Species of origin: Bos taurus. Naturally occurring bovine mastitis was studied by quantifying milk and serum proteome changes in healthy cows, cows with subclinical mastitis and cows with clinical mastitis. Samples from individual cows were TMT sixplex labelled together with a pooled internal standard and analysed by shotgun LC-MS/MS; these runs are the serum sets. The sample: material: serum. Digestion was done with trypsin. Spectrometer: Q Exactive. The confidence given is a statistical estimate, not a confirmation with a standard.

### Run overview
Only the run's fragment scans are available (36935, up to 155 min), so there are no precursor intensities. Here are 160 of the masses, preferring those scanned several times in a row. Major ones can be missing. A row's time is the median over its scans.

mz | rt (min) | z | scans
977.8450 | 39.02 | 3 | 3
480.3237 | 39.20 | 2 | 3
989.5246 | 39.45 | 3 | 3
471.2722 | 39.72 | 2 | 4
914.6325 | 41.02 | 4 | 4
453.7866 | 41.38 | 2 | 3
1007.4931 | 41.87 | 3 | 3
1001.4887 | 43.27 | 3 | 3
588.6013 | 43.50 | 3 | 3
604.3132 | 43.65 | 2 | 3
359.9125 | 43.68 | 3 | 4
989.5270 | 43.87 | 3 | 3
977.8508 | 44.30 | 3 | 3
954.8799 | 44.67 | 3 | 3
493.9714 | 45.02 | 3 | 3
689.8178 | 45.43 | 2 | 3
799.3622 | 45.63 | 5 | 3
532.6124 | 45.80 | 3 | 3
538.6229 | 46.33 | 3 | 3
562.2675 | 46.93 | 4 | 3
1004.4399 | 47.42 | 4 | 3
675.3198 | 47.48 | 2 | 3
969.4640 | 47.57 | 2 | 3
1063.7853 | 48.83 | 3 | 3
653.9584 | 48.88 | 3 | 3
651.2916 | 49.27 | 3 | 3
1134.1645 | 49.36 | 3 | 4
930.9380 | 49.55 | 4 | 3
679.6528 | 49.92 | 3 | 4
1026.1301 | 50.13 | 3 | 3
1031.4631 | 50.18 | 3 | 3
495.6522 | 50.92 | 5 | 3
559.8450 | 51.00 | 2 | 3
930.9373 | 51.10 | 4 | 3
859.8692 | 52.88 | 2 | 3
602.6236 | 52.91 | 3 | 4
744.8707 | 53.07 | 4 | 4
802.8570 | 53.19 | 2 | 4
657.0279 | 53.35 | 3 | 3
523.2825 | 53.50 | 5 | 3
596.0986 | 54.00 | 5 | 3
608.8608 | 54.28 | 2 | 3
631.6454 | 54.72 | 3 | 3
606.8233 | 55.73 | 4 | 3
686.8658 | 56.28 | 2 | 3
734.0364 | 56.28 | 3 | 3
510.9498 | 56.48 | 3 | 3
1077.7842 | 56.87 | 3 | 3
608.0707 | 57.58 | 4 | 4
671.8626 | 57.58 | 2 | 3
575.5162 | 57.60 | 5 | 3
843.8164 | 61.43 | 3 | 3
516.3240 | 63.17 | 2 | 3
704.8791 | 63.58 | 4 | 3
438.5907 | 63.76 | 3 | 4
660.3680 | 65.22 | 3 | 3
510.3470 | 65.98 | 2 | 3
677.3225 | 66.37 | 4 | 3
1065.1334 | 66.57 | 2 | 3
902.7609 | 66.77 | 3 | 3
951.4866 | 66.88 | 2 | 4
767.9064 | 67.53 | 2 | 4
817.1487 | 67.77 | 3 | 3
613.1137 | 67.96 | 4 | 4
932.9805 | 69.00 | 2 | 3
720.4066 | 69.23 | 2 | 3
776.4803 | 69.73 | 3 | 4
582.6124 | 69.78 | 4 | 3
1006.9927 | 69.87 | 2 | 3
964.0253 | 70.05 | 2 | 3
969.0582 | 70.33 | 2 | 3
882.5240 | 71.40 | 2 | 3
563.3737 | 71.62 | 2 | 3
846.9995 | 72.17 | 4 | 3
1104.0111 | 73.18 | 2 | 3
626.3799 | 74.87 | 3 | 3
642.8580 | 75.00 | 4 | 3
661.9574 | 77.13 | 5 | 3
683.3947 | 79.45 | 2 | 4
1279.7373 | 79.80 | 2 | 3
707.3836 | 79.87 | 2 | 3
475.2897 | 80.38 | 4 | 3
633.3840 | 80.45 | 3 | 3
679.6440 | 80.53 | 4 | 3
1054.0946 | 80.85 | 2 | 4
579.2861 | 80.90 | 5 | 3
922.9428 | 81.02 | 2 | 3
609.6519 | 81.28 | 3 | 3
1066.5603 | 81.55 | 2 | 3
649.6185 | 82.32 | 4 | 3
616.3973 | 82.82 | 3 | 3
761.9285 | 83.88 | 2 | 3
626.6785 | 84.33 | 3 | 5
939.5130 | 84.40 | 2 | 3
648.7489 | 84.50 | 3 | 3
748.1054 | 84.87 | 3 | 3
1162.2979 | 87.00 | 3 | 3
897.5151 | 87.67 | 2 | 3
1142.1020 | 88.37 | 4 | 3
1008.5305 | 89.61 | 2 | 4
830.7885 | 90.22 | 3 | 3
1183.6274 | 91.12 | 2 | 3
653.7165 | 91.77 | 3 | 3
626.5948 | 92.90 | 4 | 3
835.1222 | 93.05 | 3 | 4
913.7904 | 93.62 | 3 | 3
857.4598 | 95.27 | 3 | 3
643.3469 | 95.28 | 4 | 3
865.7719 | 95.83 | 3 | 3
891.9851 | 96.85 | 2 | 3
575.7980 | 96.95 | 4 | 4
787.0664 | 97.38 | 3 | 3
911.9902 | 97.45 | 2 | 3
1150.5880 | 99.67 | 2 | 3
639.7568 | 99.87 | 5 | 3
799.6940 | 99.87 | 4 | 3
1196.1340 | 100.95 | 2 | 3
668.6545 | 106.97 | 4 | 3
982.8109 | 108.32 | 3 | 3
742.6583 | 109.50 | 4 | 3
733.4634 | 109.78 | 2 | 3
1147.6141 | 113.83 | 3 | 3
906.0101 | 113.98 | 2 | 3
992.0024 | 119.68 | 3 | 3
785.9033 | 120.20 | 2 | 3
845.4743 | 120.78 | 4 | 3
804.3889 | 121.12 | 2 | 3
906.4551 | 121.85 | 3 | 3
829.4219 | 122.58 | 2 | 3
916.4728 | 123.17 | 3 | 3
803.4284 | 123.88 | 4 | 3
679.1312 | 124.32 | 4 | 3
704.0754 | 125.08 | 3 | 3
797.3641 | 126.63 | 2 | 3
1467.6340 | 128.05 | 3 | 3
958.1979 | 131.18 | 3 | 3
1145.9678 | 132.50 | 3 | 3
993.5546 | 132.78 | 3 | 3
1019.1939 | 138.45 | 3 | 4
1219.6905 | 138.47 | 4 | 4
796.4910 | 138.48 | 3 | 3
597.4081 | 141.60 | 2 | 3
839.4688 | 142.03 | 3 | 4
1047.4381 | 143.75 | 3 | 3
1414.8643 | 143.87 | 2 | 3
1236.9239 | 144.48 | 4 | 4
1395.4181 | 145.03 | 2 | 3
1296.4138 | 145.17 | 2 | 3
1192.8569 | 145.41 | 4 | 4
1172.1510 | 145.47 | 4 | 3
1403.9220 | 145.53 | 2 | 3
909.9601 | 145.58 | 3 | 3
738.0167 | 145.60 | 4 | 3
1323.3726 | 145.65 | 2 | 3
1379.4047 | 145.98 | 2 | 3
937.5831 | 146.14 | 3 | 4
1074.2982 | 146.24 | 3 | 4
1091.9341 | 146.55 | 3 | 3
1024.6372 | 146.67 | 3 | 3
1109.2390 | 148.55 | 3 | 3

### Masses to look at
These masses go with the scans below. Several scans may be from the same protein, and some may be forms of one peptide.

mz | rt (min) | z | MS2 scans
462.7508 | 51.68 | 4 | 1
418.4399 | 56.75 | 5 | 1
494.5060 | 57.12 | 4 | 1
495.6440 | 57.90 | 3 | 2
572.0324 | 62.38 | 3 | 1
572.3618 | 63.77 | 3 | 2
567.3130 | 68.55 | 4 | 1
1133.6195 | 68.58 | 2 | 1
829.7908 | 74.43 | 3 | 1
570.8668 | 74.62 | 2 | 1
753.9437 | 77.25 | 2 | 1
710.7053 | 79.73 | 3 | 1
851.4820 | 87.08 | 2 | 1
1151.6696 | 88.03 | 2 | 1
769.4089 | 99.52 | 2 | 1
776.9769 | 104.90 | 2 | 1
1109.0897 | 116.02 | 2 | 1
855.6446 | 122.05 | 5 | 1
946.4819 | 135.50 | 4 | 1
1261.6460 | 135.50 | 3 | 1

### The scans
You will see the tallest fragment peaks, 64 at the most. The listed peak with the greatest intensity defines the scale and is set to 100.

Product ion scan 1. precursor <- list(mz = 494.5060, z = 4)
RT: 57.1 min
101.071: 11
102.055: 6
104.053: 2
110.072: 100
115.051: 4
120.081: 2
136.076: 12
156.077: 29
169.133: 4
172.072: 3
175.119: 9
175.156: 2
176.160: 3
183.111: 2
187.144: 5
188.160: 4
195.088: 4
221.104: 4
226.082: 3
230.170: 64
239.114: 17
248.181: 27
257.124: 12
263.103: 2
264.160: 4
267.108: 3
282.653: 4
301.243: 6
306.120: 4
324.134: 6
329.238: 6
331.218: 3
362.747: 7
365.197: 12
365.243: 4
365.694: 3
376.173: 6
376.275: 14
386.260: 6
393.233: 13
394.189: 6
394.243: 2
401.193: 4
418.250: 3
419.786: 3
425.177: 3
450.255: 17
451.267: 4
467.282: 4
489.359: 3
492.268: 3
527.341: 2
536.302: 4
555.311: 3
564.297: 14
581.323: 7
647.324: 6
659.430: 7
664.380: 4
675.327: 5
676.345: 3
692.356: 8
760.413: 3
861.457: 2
ID: [+229.1629]-YGNQVGEHTLGPVHTH 0.99
Source protein: Primary amine oxidase, liver isozyme (Q29437)
Peak annotations:
101.07	Imm-Q
102.06	Imm-E
110.07	Imm-H
136.08	Imm-Y
156.08	y1
172.07	internal-GN
230.17	cleaved tag
239.11	y2-H2O
257.12	y2
267.11	internal-EH
365.24	a1
376.17	y3-H2O
393.23	b1
425.18	internal-GEHT
450.26	b2
536.30	a3
564.30	b3
647.32	y6
675.33	b4-NH3
692.36	b4
760.41	y7
861.46	y8

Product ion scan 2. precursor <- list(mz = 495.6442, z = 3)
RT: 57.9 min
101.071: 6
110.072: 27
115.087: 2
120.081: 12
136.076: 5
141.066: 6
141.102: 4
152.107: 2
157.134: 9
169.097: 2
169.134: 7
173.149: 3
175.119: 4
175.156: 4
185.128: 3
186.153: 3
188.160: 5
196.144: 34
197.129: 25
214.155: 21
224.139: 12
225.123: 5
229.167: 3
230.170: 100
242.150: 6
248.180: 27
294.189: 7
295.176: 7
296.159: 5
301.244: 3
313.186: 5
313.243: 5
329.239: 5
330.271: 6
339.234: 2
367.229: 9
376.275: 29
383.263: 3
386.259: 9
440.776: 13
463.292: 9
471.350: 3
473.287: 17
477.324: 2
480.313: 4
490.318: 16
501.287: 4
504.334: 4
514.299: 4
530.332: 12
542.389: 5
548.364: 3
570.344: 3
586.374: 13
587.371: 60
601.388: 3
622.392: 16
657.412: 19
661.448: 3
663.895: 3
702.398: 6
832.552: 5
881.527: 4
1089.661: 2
ID: QLALK[+229.1629]DPNK[+229.1629] 0.99
Source protein: Serpin A3-4 (SERPINA3-4, A2I7N0) (or a close relative)
Peak annotations:
101.07	a1
214.16	a2
224.14	b2-H2O
225.12	b2-NH3
230.17	cleaved tag
242.15	b2
294.19	y3 2+
295.18	b3-H2O
296.16	b3-NH3
313.19	b3
376.28	y1
383.26	b5-H2O 2+
440.78	b6-H2O 2+
490.32	y2
530.33	y5 2+
542.39	internal-ALK[+229.1629]
570.34	y3-NH3
586.37	internal-LK[+229.1629]D
587.37	y3
622.39	y7 2+
657.41	internal-ALK[+229.1629]D
702.40	y4
881.53	b6-NH3

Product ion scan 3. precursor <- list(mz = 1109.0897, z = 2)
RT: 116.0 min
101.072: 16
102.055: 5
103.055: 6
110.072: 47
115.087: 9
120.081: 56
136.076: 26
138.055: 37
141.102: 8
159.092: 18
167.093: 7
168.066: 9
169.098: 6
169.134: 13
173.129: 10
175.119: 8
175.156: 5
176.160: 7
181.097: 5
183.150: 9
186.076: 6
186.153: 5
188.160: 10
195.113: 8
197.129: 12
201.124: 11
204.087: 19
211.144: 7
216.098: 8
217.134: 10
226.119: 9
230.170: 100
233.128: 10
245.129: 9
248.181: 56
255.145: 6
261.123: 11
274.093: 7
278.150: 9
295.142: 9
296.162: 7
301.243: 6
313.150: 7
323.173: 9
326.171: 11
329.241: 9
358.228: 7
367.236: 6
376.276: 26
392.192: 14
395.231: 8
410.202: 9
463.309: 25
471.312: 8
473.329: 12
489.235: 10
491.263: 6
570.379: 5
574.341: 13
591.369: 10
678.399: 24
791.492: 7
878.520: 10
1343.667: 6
ID: [+229.1629]-VASSLWTFSFGLGAFSGPR isolated at M+1 0.60
Source protein: Primary amine oxidase, liver isozyme (Q29437), if the peptide is right
Peak annotations:
120.08	Imm-F
159.09	Imm-W
175.12	y1
230.17	cleaved tag
255.15	y2-NH3
301.24	a1
329.24	b1
574.34	b4
1343.67	y13

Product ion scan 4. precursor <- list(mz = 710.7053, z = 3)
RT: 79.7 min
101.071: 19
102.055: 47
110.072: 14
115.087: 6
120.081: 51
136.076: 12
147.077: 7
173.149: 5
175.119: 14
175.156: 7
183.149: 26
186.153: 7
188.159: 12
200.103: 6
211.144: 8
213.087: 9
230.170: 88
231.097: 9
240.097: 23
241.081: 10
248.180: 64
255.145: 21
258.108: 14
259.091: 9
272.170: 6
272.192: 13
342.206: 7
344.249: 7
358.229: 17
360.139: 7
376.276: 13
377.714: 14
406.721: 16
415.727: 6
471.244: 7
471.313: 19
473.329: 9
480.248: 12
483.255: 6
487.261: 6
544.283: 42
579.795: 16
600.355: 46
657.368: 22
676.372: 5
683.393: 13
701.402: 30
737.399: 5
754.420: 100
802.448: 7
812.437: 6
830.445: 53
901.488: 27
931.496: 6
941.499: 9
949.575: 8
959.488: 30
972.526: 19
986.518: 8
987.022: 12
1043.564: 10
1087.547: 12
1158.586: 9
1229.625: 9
ID: [+229.1629]-QLETEEQAAFPLGGASPR 0.99
Source protein: Primary amine oxidase, liver isozyme (Q29437) (or a close relative)
Peak annotations:
101.07	Imm-Q
102.06	Imm-E
120.08	Imm-F
175.12	y1
183.15	internal-PL-CO
200.10	internal-QA
211.14	internal-PL
213.09	internal-ET-H2O
230.17	cleaved tag
231.10	internal-ET
240.10	internal-EQ-H2O
241.08	internal-EE-H2O
255.15	y2-NH3
258.11	internal-EQ
259.09	internal-EE
272.17	y2
358.23	b1
360.14	internal-ETE
377.71	y8 2+
471.31	b2
483.26	internal-PLGGAS
487.26	y5
544.28	y6
600.36	b3
657.37	y7
683.39	b4-H2O
701.40	b4
737.40	y8-NH3
754.42	y8
802.45	a5
812.44	b5-H2O
830.45	b5
901.49	y9
931.50	a6
959.49	b6
972.53	y10
1043.56	y11
1087.55	b7
1158.59	b8
1229.63	b9

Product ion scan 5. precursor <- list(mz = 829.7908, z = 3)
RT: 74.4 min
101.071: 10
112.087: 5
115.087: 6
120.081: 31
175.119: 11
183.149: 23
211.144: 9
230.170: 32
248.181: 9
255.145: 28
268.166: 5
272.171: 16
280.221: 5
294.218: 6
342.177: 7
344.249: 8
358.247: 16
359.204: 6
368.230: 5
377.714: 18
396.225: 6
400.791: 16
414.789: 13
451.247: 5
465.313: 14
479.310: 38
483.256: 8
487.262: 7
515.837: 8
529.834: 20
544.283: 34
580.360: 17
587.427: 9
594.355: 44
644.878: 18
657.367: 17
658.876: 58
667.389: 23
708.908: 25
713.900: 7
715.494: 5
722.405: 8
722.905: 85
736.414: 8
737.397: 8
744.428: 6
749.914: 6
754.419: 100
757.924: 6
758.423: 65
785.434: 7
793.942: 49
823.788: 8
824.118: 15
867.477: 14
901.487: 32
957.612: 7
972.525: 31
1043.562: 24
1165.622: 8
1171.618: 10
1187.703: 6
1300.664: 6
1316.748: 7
Against scan 4, the neutral mass is about 357.26 Da heavier. Shared peaks include that scan's y5, y6, y7, y8, y8 2+, y9, y10 and y11. Moved by the same mass: that scan's b3 to 957.61 (b4 here), b5 to 1187.70 (b6 here), b6 to 1316.75 (b7 here).
ID: [+229.1629]-K[+229.1629]QLETEEQAAFPLGGASPR 0.99
Source protein: Primary amine oxidase, liver isozyme (Q29437) (or a close relative)
Peak annotations:
101.07	Imm-Q
112.09	Imm-R-NH3
120.08	Imm-F
175.12	y1
183.15	internal-PL-CO
211.14	internal-PL
230.17	cleaved tag
255.15	y2-NH3
268.17	internal-PLG
272.17	y2
294.22	b1 2+
342.18	y3-NH3
358.25	b2 2+
359.20	y3
377.71	y8 2+
396.23	internal-PLGGA
414.79	b3 2+
451.25	y9 2+
479.31	b4 2+
483.26	internal-PLGGAS
487.26	y5
529.83	b5 2+
544.28	y6
587.43	b1
594.36	b6 2+
657.37	y7
658.88	b7 2+
713.90	b8-H2O 2+
722.91	b8 2+
736.41	y8-H2O
737.40	y8-NH3
749.91	b9-NH3 2+
754.42	y8
758.42	b9 2+
785.43	b10-NH3 2+
793.94	b10 2+
823.79	precursor-H2O 3+
824.12	precursor-NH3 3+
867.48	b11 2+
901.49	y9
957.61	b4
972.53	y10
1043.56	y11
1171.62	y12
1187.70	b6
1300.66	y13
1316.75	b7

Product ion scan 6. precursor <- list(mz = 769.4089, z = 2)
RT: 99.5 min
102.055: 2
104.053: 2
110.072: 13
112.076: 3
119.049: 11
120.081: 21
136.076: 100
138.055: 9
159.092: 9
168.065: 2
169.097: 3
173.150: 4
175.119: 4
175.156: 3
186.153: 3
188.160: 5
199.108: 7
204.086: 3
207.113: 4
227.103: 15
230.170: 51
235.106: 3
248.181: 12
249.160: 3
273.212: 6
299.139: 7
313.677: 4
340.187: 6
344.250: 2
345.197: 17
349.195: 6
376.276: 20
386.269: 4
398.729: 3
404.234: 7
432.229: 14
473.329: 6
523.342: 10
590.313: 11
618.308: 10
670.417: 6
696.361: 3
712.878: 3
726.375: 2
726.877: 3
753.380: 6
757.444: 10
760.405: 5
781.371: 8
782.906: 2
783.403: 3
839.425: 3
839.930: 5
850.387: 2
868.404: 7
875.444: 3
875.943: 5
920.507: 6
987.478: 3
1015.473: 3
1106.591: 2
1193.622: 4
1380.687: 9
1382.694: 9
ID: [+229.1629]-DSWYSFFK[+229.1629] 0.99
Source protein: Serum amyloid A-4 protein (SAA4, Q32L76)
Peak annotations:
120.08	Imm-F
136.08	Imm-Y
159.09	Imm-W
207.11	internal-SF-CO
230.17	cleaved tag
235.11	internal-SF
345.20	b1
376.28	y1
404.23	a2
432.23	b2
523.34	y2
590.31	a3
618.31	b3
670.42	y3
753.38	a4
757.44	y4
760.41	precursor-H2O 2+
781.37	b4
850.39	b5-H2O
868.40	b5
920.51	y5
987.48	a6
1015.47	b6
1106.59	y6
1193.62	y7

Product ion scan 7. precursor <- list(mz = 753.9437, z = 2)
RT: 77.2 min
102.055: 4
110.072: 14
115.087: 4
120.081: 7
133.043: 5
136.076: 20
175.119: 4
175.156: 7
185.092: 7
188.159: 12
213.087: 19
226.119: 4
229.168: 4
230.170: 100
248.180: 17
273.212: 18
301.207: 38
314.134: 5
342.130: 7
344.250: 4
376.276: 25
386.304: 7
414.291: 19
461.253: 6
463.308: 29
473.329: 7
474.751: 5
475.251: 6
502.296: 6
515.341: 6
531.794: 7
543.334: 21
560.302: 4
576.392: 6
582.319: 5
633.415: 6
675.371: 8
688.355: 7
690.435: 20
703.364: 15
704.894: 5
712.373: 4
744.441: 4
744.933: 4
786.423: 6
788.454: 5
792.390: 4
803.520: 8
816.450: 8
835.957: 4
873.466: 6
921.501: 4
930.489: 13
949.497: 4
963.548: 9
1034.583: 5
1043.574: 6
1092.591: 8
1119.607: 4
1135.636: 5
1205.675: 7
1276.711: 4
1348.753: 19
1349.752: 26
ID: [+229.1629]-LAEC[+57.0215]IGK[+229.1629]TR isolated at M+1 0.90
Source protein: E3 ubiquitin-protein ligase MYCBP2 (MYCBP2, A0AAA9SEE8)
Peak annotations:
102.06	Imm-E
133.04	Imm-C(cam)
175.12	y1
230.17	cleaved tag
386.30	a2
414.29	b2
515.34	a3
543.33	b3
582.32	y8 2+
633.42	y3
690.44	y4
703.36	b4
744.44	precursor-H2O 2+
744.93	precursor-NH3 2+
788.45	a5
803.52	y5
816.45	b5
873.47	b6
963.55	y6
1092.59	y7

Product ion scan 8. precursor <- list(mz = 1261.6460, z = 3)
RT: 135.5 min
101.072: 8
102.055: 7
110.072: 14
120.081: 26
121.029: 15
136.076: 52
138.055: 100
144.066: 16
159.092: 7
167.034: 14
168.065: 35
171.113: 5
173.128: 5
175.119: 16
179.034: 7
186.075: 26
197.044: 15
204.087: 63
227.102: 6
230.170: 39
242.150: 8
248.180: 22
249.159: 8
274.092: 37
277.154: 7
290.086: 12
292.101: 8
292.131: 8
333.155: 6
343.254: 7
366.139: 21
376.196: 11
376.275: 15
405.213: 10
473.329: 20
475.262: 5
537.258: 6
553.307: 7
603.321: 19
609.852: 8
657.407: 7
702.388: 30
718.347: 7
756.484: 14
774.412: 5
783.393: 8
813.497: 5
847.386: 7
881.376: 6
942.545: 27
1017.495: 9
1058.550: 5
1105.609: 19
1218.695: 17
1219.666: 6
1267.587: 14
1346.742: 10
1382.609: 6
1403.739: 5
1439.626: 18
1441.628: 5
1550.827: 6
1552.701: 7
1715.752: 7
ID: [+229.1629]-IISNVGEYLQGFLYQIYLGDSYGLEDQVSNR 0.99
Source protein: Serum amyloid A-4 protein (SAA4, Q32L76)
Peak annotations:
101.07	Imm-Q
102.06	Imm-E
120.08	Imm-F
136.08	Imm-Y
175.12	y1
230.17	cleaved tag
333.16	internal-QGF
343.25	b1
376.20	y3
405.21	internal-YLQ
475.26	y4
603.32	y5
657.41	b4
718.35	y6
756.48	b5
813.50	b6
847.39	y7
942.55	b7
1017.50	y9
1105.61	b8
1218.70	b9
1267.59	y11
1346.74	b10
1382.61	y12
1439.63	y13
1550.83	b12
1552.70	y14

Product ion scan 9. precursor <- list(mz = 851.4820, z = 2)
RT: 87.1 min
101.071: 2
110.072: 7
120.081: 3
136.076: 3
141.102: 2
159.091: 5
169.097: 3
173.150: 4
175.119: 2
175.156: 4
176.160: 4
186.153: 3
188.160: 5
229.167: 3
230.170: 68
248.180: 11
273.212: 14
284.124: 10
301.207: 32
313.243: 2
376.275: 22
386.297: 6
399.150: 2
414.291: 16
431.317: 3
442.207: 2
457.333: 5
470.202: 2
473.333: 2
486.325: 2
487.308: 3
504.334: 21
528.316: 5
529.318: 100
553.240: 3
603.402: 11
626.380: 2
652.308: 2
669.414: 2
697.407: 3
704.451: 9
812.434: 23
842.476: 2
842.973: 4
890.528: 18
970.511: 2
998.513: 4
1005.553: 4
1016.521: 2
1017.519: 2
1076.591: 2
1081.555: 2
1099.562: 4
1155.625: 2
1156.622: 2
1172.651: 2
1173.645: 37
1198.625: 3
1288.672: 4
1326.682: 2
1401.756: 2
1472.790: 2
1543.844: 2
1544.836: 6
ID: [+229.1629]-ALDPADWTVQK[+229.1629] 0.99
Source protein: Primary amine oxidase, liver isozyme (Q29437)
Peak annotations:
101.07	Imm-Q
141.10	internal-PA-CO
159.09	Imm-W
169.10	internal-PA
230.17	cleaved tag
273.21	a1
284.12	internal-DPA
301.21	b1
376.28	y1
386.30	a2
399.15	internal-DPAD
414.29	b2
470.20	internal-PADW
486.33	y2-H2O
487.31	y2-NH3
504.33	y2
529.32	b3
603.40	y3
669.41	a5
697.41	b5
704.45	y4
812.43	b6
842.48	precursor-H2O 2+
842.97	precursor-NH3 2+
890.53	y5
998.51	b7
1005.55	y6
1076.59	y7
1081.56	b8-H2O
1099.56	b8
1155.63	y8-H2O
1156.62	y8-NH3
1173.65	y8
1198.63	b9
1288.67	y9
1326.68	b10
1401.76	y10

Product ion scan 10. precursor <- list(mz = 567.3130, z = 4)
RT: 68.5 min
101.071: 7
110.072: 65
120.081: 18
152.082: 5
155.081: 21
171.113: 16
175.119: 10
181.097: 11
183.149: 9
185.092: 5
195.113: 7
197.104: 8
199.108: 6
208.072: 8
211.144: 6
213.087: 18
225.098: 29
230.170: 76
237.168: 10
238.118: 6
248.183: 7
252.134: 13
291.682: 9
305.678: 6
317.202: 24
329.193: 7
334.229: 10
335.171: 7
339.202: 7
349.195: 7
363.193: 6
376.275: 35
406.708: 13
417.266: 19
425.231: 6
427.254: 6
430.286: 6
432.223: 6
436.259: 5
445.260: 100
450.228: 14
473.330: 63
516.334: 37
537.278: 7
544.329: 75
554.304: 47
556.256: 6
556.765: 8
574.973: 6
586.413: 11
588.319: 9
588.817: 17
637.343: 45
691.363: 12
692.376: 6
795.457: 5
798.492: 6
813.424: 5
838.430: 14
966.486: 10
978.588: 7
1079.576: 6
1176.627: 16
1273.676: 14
ID: [+229.1629]-SQVPPGPTPPLQFHPQGPR 0.99
Source protein: Primary amine oxidase, liver isozyme (Q29437)
Peak annotations:
101.07	Imm-Q
110.07	Imm-H
120.08	Imm-F
155.08	internal-PG
171.11	internal-PT-CO
175.12	y1
181.10	internal-PT-H2O
183.15	internal-PL-CO
195.11	internal-PP
199.11	internal-PT
211.14	internal-PL
230.17	cleaved tag
252.13	internal-PPG
317.20	b1
329.19	y3
339.20	internal-PLQ
417.27	a2
425.23	y11 3+
427.25	b2-H2O
445.26	b2
516.33	a3
537.28	y5-NH3
544.33	b3
554.30	y5
574.97	y16 3+
588.82	y10 2+
637.34	y11 2+
691.36	y6
795.46	b6
813.42	y15 2+
838.43	y7
966.49	y8
1079.58	y9
1176.63	y10
1273.68	y11

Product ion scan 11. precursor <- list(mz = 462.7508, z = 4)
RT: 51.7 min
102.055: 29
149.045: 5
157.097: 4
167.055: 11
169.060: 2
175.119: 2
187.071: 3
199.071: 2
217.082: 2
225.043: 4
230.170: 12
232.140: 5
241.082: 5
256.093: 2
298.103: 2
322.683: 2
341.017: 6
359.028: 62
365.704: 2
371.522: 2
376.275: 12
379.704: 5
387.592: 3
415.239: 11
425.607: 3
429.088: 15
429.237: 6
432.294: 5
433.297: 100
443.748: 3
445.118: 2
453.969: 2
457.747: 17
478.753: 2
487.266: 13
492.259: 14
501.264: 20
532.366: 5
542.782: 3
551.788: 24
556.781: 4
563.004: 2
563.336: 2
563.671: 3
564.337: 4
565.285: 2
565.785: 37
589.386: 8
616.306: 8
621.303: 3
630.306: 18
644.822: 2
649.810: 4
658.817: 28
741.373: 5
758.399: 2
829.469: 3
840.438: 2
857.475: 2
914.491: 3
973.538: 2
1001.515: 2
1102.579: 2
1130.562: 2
ID: [+229.1629]-REEGGVGSEEGVGK[+229.1629] 0.99
Source protein: Primary amine oxidase, liver isozyme (Q29437)
Peak annotations:
102.06	Imm-E
157.10	internal-GV
169.06	internal-EG-H2O
187.07	internal-EG
199.07	internal-SE-H2O
217.08	internal-SE
230.17	cleaved tag
322.68	b3 2+
376.28	y1
379.70	b5 2+
429.24	b6 2+
433.30	y2
457.75	b7 2+
487.27	y8-H2O 2+
492.26	b8-H2O 2+
501.26	b8 2+
532.37	y3
556.78	b9-H2O 2+
565.79	b9 2+
589.39	y4
621.30	b10-H2O 2+
630.31	b10 2+
649.81	b11-H2O 2+
658.82	b11 2+
741.37	b5-NH3
758.40	b5
829.47	y6-H2O
840.44	b6-NH3
914.49	b7
1001.52	b8
1130.56	b9

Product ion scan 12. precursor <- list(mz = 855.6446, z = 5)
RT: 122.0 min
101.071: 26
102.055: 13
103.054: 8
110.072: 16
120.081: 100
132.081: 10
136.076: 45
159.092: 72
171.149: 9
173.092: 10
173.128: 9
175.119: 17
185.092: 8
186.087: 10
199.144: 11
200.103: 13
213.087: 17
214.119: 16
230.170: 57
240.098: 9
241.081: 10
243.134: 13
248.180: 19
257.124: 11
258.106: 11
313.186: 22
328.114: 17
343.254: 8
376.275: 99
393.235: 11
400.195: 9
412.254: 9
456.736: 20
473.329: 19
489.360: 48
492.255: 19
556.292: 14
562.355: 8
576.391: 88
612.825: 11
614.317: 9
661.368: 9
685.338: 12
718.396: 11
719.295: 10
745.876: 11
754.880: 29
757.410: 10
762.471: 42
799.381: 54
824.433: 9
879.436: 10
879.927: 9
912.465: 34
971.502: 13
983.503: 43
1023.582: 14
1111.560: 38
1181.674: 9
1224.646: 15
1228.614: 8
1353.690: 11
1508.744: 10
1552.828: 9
ID: [+229.1629]-YYENLAQLEEQFEAGQVNVVVIPDDGTGGFWSLK[+229.1629] 0.90
Source protein: Primary amine oxidase, liver isozyme (Q29437)
Peak annotations:
101.07	Imm-Q
102.06	Imm-E
120.08	Imm-F
136.08	Imm-Y
159.09	Imm-W
171.15	internal-VV-CO
185.09	internal-PD-CO
186.09	internal-GQ
199.14	internal-VV
200.10	internal-AQ
213.09	internal-PD
214.12	internal-VN
230.17	cleaved tag
240.10	internal-EQ-H2O
243.13	internal-LE
257.12	internal-AGQ
258.11	internal-EQ
313.19	internal-LAQ
328.11	internal-PDD
376.28	y1
393.24	b1
412.25	internal-VNVV
489.36	y2
556.29	b2
576.39	y3
685.34	b3
745.88	y12-H2O 2+
754.88	y12 2+
762.47	y4
799.38	b4
912.47	b5
983.50	b6
1023.58	y7
1111.56	b7
1224.65	b8
1353.69	b9
1508.74	y12

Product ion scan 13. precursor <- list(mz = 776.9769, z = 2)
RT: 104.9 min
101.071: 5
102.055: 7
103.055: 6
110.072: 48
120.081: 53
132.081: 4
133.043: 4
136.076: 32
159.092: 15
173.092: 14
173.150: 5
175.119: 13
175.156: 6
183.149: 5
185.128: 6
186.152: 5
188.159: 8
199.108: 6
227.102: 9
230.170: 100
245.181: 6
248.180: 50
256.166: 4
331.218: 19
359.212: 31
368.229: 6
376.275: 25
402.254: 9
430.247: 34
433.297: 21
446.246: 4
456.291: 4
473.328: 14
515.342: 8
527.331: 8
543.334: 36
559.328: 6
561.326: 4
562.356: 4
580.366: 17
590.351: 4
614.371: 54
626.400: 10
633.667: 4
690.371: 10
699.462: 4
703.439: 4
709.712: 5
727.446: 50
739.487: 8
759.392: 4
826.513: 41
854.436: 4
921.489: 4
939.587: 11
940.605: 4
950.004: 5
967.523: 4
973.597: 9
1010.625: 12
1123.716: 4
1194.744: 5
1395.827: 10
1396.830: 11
ID: [+229.1629]-EALAIVFFGK[+229.1629] 0.99
Source protein: a variant or close relative of Primary amine oxidase, liver isozyme (Q29437)
Peak annotations:
102.06	Imm-E
120.08	Imm-F
185.13	internal-AL
230.17	cleaved tag
256.17	internal-ALA
331.22	a1
359.21	b1
376.28	y1
402.25	a2
430.25	b2
433.30	y2
515.34	a3
543.33	b3
562.36	y8 2+
580.37	y3
614.37	b4
939.59	y6
973.60	b7
1010.63	y7
1123.72	y8
1194.74	y9

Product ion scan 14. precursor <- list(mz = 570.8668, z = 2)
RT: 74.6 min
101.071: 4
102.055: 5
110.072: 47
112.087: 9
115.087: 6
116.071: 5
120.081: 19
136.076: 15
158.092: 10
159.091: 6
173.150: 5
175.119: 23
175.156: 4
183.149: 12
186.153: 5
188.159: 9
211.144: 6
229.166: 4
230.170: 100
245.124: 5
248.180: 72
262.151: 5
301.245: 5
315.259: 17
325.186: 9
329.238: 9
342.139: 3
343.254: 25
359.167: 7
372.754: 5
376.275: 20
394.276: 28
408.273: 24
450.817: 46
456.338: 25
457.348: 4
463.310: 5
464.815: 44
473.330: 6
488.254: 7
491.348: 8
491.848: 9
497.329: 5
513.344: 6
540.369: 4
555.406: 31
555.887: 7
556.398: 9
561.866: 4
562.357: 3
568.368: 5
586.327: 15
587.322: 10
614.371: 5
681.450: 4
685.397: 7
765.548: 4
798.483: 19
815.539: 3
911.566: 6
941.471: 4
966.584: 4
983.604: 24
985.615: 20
ID: [+229.1629]-IIVPLNSR 0.99
Source protein: Joining chain of multimeric IgA and IgM (JCHAIN, A0AAA9SFD8)
Peak annotations:
112.09	Imm-R-NH3
158.09	y1-NH3
175.12	y1
230.17	cleaved tag
245.12	y2-NH3
262.15	y2
315.26	a1
325.19	internal-PLN
343.25	b1
359.17	y3-NH3
456.34	b2
555.41	b3
561.87	precursor-H2O 2+
562.36	precursor-NH3 2+
586.33	y5
685.40	y6
765.55	b5
798.48	y7

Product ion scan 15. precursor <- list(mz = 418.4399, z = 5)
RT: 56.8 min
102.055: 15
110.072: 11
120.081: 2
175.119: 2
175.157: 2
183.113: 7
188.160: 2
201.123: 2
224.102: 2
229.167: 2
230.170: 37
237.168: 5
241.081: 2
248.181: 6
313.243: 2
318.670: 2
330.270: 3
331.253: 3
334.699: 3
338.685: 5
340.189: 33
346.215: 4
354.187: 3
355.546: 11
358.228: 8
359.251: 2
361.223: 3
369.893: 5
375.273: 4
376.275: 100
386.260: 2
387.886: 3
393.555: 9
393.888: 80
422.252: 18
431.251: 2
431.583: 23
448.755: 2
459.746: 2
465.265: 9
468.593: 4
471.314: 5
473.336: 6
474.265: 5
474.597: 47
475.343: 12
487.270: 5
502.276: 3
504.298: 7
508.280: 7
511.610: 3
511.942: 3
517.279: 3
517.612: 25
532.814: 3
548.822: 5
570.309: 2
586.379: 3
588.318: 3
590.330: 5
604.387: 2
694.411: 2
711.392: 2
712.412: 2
ID: no reliable match

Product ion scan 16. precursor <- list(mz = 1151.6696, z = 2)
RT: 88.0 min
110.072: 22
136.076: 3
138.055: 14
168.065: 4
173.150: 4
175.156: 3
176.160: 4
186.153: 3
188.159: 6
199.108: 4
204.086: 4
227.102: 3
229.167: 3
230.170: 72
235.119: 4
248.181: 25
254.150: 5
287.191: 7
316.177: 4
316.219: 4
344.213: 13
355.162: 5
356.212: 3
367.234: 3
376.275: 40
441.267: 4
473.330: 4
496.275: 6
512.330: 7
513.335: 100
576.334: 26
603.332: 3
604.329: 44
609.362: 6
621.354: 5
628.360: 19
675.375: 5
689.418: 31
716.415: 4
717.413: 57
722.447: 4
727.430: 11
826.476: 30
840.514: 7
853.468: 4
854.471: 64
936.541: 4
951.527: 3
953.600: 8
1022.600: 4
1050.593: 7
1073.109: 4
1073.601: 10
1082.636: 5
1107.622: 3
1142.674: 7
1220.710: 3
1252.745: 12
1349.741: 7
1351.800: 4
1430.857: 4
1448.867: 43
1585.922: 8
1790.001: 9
ID: [+229.1629]-GGPYLHPVGLELLVDHK[+229.1629] 0.99
Source protein: Primary amine oxidase, liver isozyme (Q29437)
Peak annotations:
110.07	Imm-H
136.08	Imm-Y
230.17	cleaved tag
235.12	internal-HP
254.15	internal-PVG
287.19	b1
316.22	a2
344.21	b2
367.23	internal-PVGL
376.28	y1
441.27	b3
496.28	internal-PVGLE
513.34	y2
576.33	a4
604.33	b4
609.36	internal-PVGLEL
628.36	y3
675.38	b11 2+
689.42	a5
717.41	b5
727.43	y4
826.48	a6
840.51	y5
854.47	b6
951.53	b7
953.60	y6
1022.60	a8
1050.59	b8
1082.64	y7
1107.62	b9
1142.67	precursor-H2O 2+
1220.71	b10
1252.75	y9
1349.74	b11
1430.86	y11-H2O
1448.87	y11
1585.92	y12
1790.00	b15

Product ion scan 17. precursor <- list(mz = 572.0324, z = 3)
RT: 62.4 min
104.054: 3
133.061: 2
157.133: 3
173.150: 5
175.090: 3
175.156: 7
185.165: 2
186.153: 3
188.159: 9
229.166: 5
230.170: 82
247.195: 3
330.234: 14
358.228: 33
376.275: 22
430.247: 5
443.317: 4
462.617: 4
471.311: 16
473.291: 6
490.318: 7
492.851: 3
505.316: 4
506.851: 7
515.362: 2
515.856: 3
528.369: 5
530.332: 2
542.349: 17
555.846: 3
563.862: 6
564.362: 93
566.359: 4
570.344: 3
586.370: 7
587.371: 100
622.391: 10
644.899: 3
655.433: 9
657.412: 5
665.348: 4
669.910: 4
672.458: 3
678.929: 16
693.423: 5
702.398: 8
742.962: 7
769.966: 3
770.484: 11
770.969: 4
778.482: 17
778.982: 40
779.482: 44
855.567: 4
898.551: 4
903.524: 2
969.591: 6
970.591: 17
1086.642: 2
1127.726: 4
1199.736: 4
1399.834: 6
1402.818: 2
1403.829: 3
Against scan 2, the neutral mass is about 229.16 Da heavier. Recurring here: scan 2's y1, y2, y3, y4, y5 2+ and y7 2+. Moved by the same mass: that scan's b2 to 471.31, b3 to 542.35.
ID: [+229.1629]-QLALK[+229.1629]DPNK[+229.1629] 0.99
Source protein: Serpin A3-4 (SERPINA3-4, A2I7N0) (or a close relative)
Peak annotations:
230.17	cleaved tag
330.23	a1
358.23	b1
376.28	y1
443.32	a2
471.31	b2
473.29	y2-NH3
490.32	y2
506.85	b5 2+
530.33	y5 2+
542.35	b3
555.85	b6-NH3 2+
564.36	b6 2+
566.36	precursor-NH3 3+
570.34	y3-NH3
587.37	y3
622.39	y7 2+
655.43	b4
657.41	internal-ALK[+229.1629]D
669.91	b8 2+
678.93	y8 2+
702.40	y4
1127.73	b6

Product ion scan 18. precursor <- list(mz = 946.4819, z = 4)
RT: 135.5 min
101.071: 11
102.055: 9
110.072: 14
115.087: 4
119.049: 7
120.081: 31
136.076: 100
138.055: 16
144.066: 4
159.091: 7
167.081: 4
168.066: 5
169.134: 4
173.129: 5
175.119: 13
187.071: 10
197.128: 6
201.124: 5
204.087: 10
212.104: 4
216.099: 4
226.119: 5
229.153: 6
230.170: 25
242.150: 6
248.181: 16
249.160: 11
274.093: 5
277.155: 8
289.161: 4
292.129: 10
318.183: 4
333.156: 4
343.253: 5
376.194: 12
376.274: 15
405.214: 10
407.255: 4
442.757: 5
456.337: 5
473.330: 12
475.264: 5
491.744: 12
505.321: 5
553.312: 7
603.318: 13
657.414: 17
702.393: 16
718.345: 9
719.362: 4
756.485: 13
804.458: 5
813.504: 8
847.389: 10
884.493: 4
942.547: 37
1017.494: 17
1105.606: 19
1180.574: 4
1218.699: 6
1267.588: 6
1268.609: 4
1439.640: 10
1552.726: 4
The same neutral mass as scan 8, in a different charge state and at about the same time. Shared peaks include that scan's y4, y5, y6, y7, y9, y11, y13 and y14.
ID: [+229.1629]-IISNVGEYLQGFLYQIYLGDSYGLEDQVSNR 0.99
Source protein: Serum amyloid A-4 protein (SAA4, Q32L76)
Peak annotations:
101.07	Imm-Q
102.06	Imm-E
120.08	Imm-F
136.08	Imm-Y
173.13	internal-IS-CO
175.12	y1
187.07	internal-GE
201.12	internal-IS
230.17	cleaved tag
242.15	internal-LQ
249.16	internal-YL-CO
277.16	internal-YL
289.16	y2
292.13	internal-YQ
318.18	internal-GFL
333.16	internal-QGF
343.25	b1
376.19	y3
405.21	internal-YLQ
456.34	b2
475.26	y4
603.32	y5
657.41	b4
718.35	y6
756.49	b5
813.50	b6
847.39	y7
942.55	b7
1017.49	y9
1105.61	b8
1180.57	y10
1218.70	b9
1267.59	y11
1439.64	y13
1552.73	y14

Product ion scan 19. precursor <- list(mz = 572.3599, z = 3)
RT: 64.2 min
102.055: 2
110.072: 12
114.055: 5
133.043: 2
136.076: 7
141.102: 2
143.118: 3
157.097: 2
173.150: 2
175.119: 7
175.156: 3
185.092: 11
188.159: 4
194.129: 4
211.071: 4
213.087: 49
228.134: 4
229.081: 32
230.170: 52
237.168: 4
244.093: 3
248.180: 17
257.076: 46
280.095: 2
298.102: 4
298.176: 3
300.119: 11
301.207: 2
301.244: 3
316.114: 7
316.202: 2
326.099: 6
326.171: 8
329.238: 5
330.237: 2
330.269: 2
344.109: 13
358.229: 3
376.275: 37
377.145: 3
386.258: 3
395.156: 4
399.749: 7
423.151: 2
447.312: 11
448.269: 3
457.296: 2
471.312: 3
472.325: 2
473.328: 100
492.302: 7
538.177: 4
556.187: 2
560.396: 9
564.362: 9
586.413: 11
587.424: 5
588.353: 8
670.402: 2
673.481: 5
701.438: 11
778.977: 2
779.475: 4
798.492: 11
ID: unassigned

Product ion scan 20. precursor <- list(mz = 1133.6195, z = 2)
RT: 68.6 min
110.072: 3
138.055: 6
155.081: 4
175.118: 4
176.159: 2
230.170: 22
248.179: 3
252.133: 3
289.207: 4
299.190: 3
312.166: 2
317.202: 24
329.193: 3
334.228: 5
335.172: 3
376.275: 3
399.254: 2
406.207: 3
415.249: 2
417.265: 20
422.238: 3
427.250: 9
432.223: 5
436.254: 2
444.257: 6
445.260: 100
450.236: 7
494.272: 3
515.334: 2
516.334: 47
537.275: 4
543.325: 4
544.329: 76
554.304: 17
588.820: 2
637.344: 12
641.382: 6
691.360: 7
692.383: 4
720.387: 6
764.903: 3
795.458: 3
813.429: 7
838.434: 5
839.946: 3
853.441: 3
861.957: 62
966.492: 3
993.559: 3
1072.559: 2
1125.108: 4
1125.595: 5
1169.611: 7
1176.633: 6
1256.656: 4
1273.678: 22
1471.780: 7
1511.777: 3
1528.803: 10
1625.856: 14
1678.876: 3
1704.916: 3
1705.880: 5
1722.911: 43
The same neutral mass as scan 10, in a different charge state and at about the same time. Shared peaks include scan 10's y6, y7, y8, y10, y10 2+, y11, y11 2+ and y15 2+.
ID: [+229.1629]-SQVPPGPTPPLQFHPQGPR 0.99
Source protein: Primary amine oxidase, liver isozyme (Q29437)
Peak annotations:
110.07	Imm-H
155.08	internal-PG
175.12	y1
230.17	cleaved tag
252.13	internal-PPG
289.21	a1
312.17	y3-NH3
317.20	b1
329.19	y3
417.27	a2
422.24	internal-QVPP
427.25	b2-H2O
436.25	internal-PPLQ
445.26	b2
450.24	internal-PPGPT
516.33	a3
537.28	y5-NH3
544.33	b3
554.30	y5
588.82	y10 2+
637.34	y11 2+
641.38	b4
691.36	y6
720.39	internal-PPLQFH
764.90	y14 2+
795.46	b6
813.43	y15 2+
838.43	y7
853.44	y16-NH3 2+
861.96	y16 2+
966.49	y8
993.56	b8
1125.11	precursor-NH3 2+
1176.63	y10
1256.66	y11-NH3
1273.68	y11
1471.78	y13
1511.78	y14-NH3
1528.80	y14
1625.86	y15
1705.88	y16-NH3
1722.91	y16

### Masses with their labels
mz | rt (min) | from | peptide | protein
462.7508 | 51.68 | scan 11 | [+229.1629]-REEGGVGSEEGVGK[+229.1629] | Primary amine oxidase, liver isozyme (Q29437)
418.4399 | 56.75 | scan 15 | no label | -
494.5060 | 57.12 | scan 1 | [+229.1629]-YGNQVGEHTLGPVHTH | Primary amine oxidase, liver isozyme (Q29437)
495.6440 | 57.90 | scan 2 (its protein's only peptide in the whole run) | QLALK[+229.1629]DPNK[+229.1629] | SERPINA3-4 (or a close relative) (rests on one peptide)
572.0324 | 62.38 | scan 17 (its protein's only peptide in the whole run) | [+229.1629]-QLALK[+229.1629]DPNK[+229.1629] | SERPINA3-4 (or a close relative) (rests on one peptide)
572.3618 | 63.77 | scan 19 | no label | -
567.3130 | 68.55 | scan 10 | [+229.1629]-SQVPPGPTPPLQFHPQGPR | Primary amine oxidase, liver isozyme (Q29437)
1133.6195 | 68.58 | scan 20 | [+229.1629]-SQVPPGPTPPLQFHPQGPR | Primary amine oxidase, liver isozyme (Q29437)
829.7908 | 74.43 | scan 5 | [+229.1629]-K[+229.1629]QLETEEQAAFPLGGASPR | Primary amine oxidase, liver isozyme (Q29437) (or a close relative)
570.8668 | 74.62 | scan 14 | [+229.1629]-IIVPLNSR | JCHAIN
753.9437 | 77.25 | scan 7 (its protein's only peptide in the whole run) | [+229.1629]-LAEC[+57.0215]IGK[+229.1629]TR isolated at M+1 | MYCBP2 (rests on one peptide)
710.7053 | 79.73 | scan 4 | [+229.1629]-QLETEEQAAFPLGGASPR | Primary amine oxidase, liver isozyme (Q29437) (or a close relative)
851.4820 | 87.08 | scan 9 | [+229.1629]-ALDPADWTVQK[+229.1629] | Primary amine oxidase, liver isozyme (Q29437)
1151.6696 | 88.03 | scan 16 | [+229.1629]-GGPYLHPVGLELLVDHK[+229.1629] | Primary amine oxidase, liver isozyme (Q29437)
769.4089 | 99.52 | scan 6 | [+229.1629]-DSWYSFFK[+229.1629] | SAA4
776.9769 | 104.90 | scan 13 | [+229.1629]-EALAIVFFGK[+229.1629] | a variant or close relative of Primary amine oxidase, liver isozyme (Q29437)
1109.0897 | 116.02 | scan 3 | [+229.1629]-VASSLWTFSFGLGAFSGPR isolated at M+1 (uncertain) | Primary amine oxidase, liver isozyme (Q29437), if the peptide is right
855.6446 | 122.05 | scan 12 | [+229.1629]-YYENLAQLEEQFEAGQVNVVVIPDDGTGGFWSLK[+229.1629] | Primary amine oxidase, liver isozyme (Q29437)
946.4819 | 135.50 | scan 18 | [+229.1629]-IISNVGEYLQGFLYQIYLGDSYGLEDQVSNR | SAA4
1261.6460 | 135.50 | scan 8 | [+229.1629]-IISNVGEYLQGFLYQIYLGDSYGLEDQVSNR | SAA4

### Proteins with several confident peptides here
- Scans 1, 4, 5, 9, 10, 11, 12, 13, 16 and 20: 9 peptides of Primary amine oxidase, liver isozyme (Q29437) or of its close relatives. Scan 3 may belong here too.
- Scans 6, 8 and 18: 2 peptides of Serum amyloid A-4 protein (SAA4, Q32L76). These scans cover residues 19-26 and 75-105 of its 129 residues.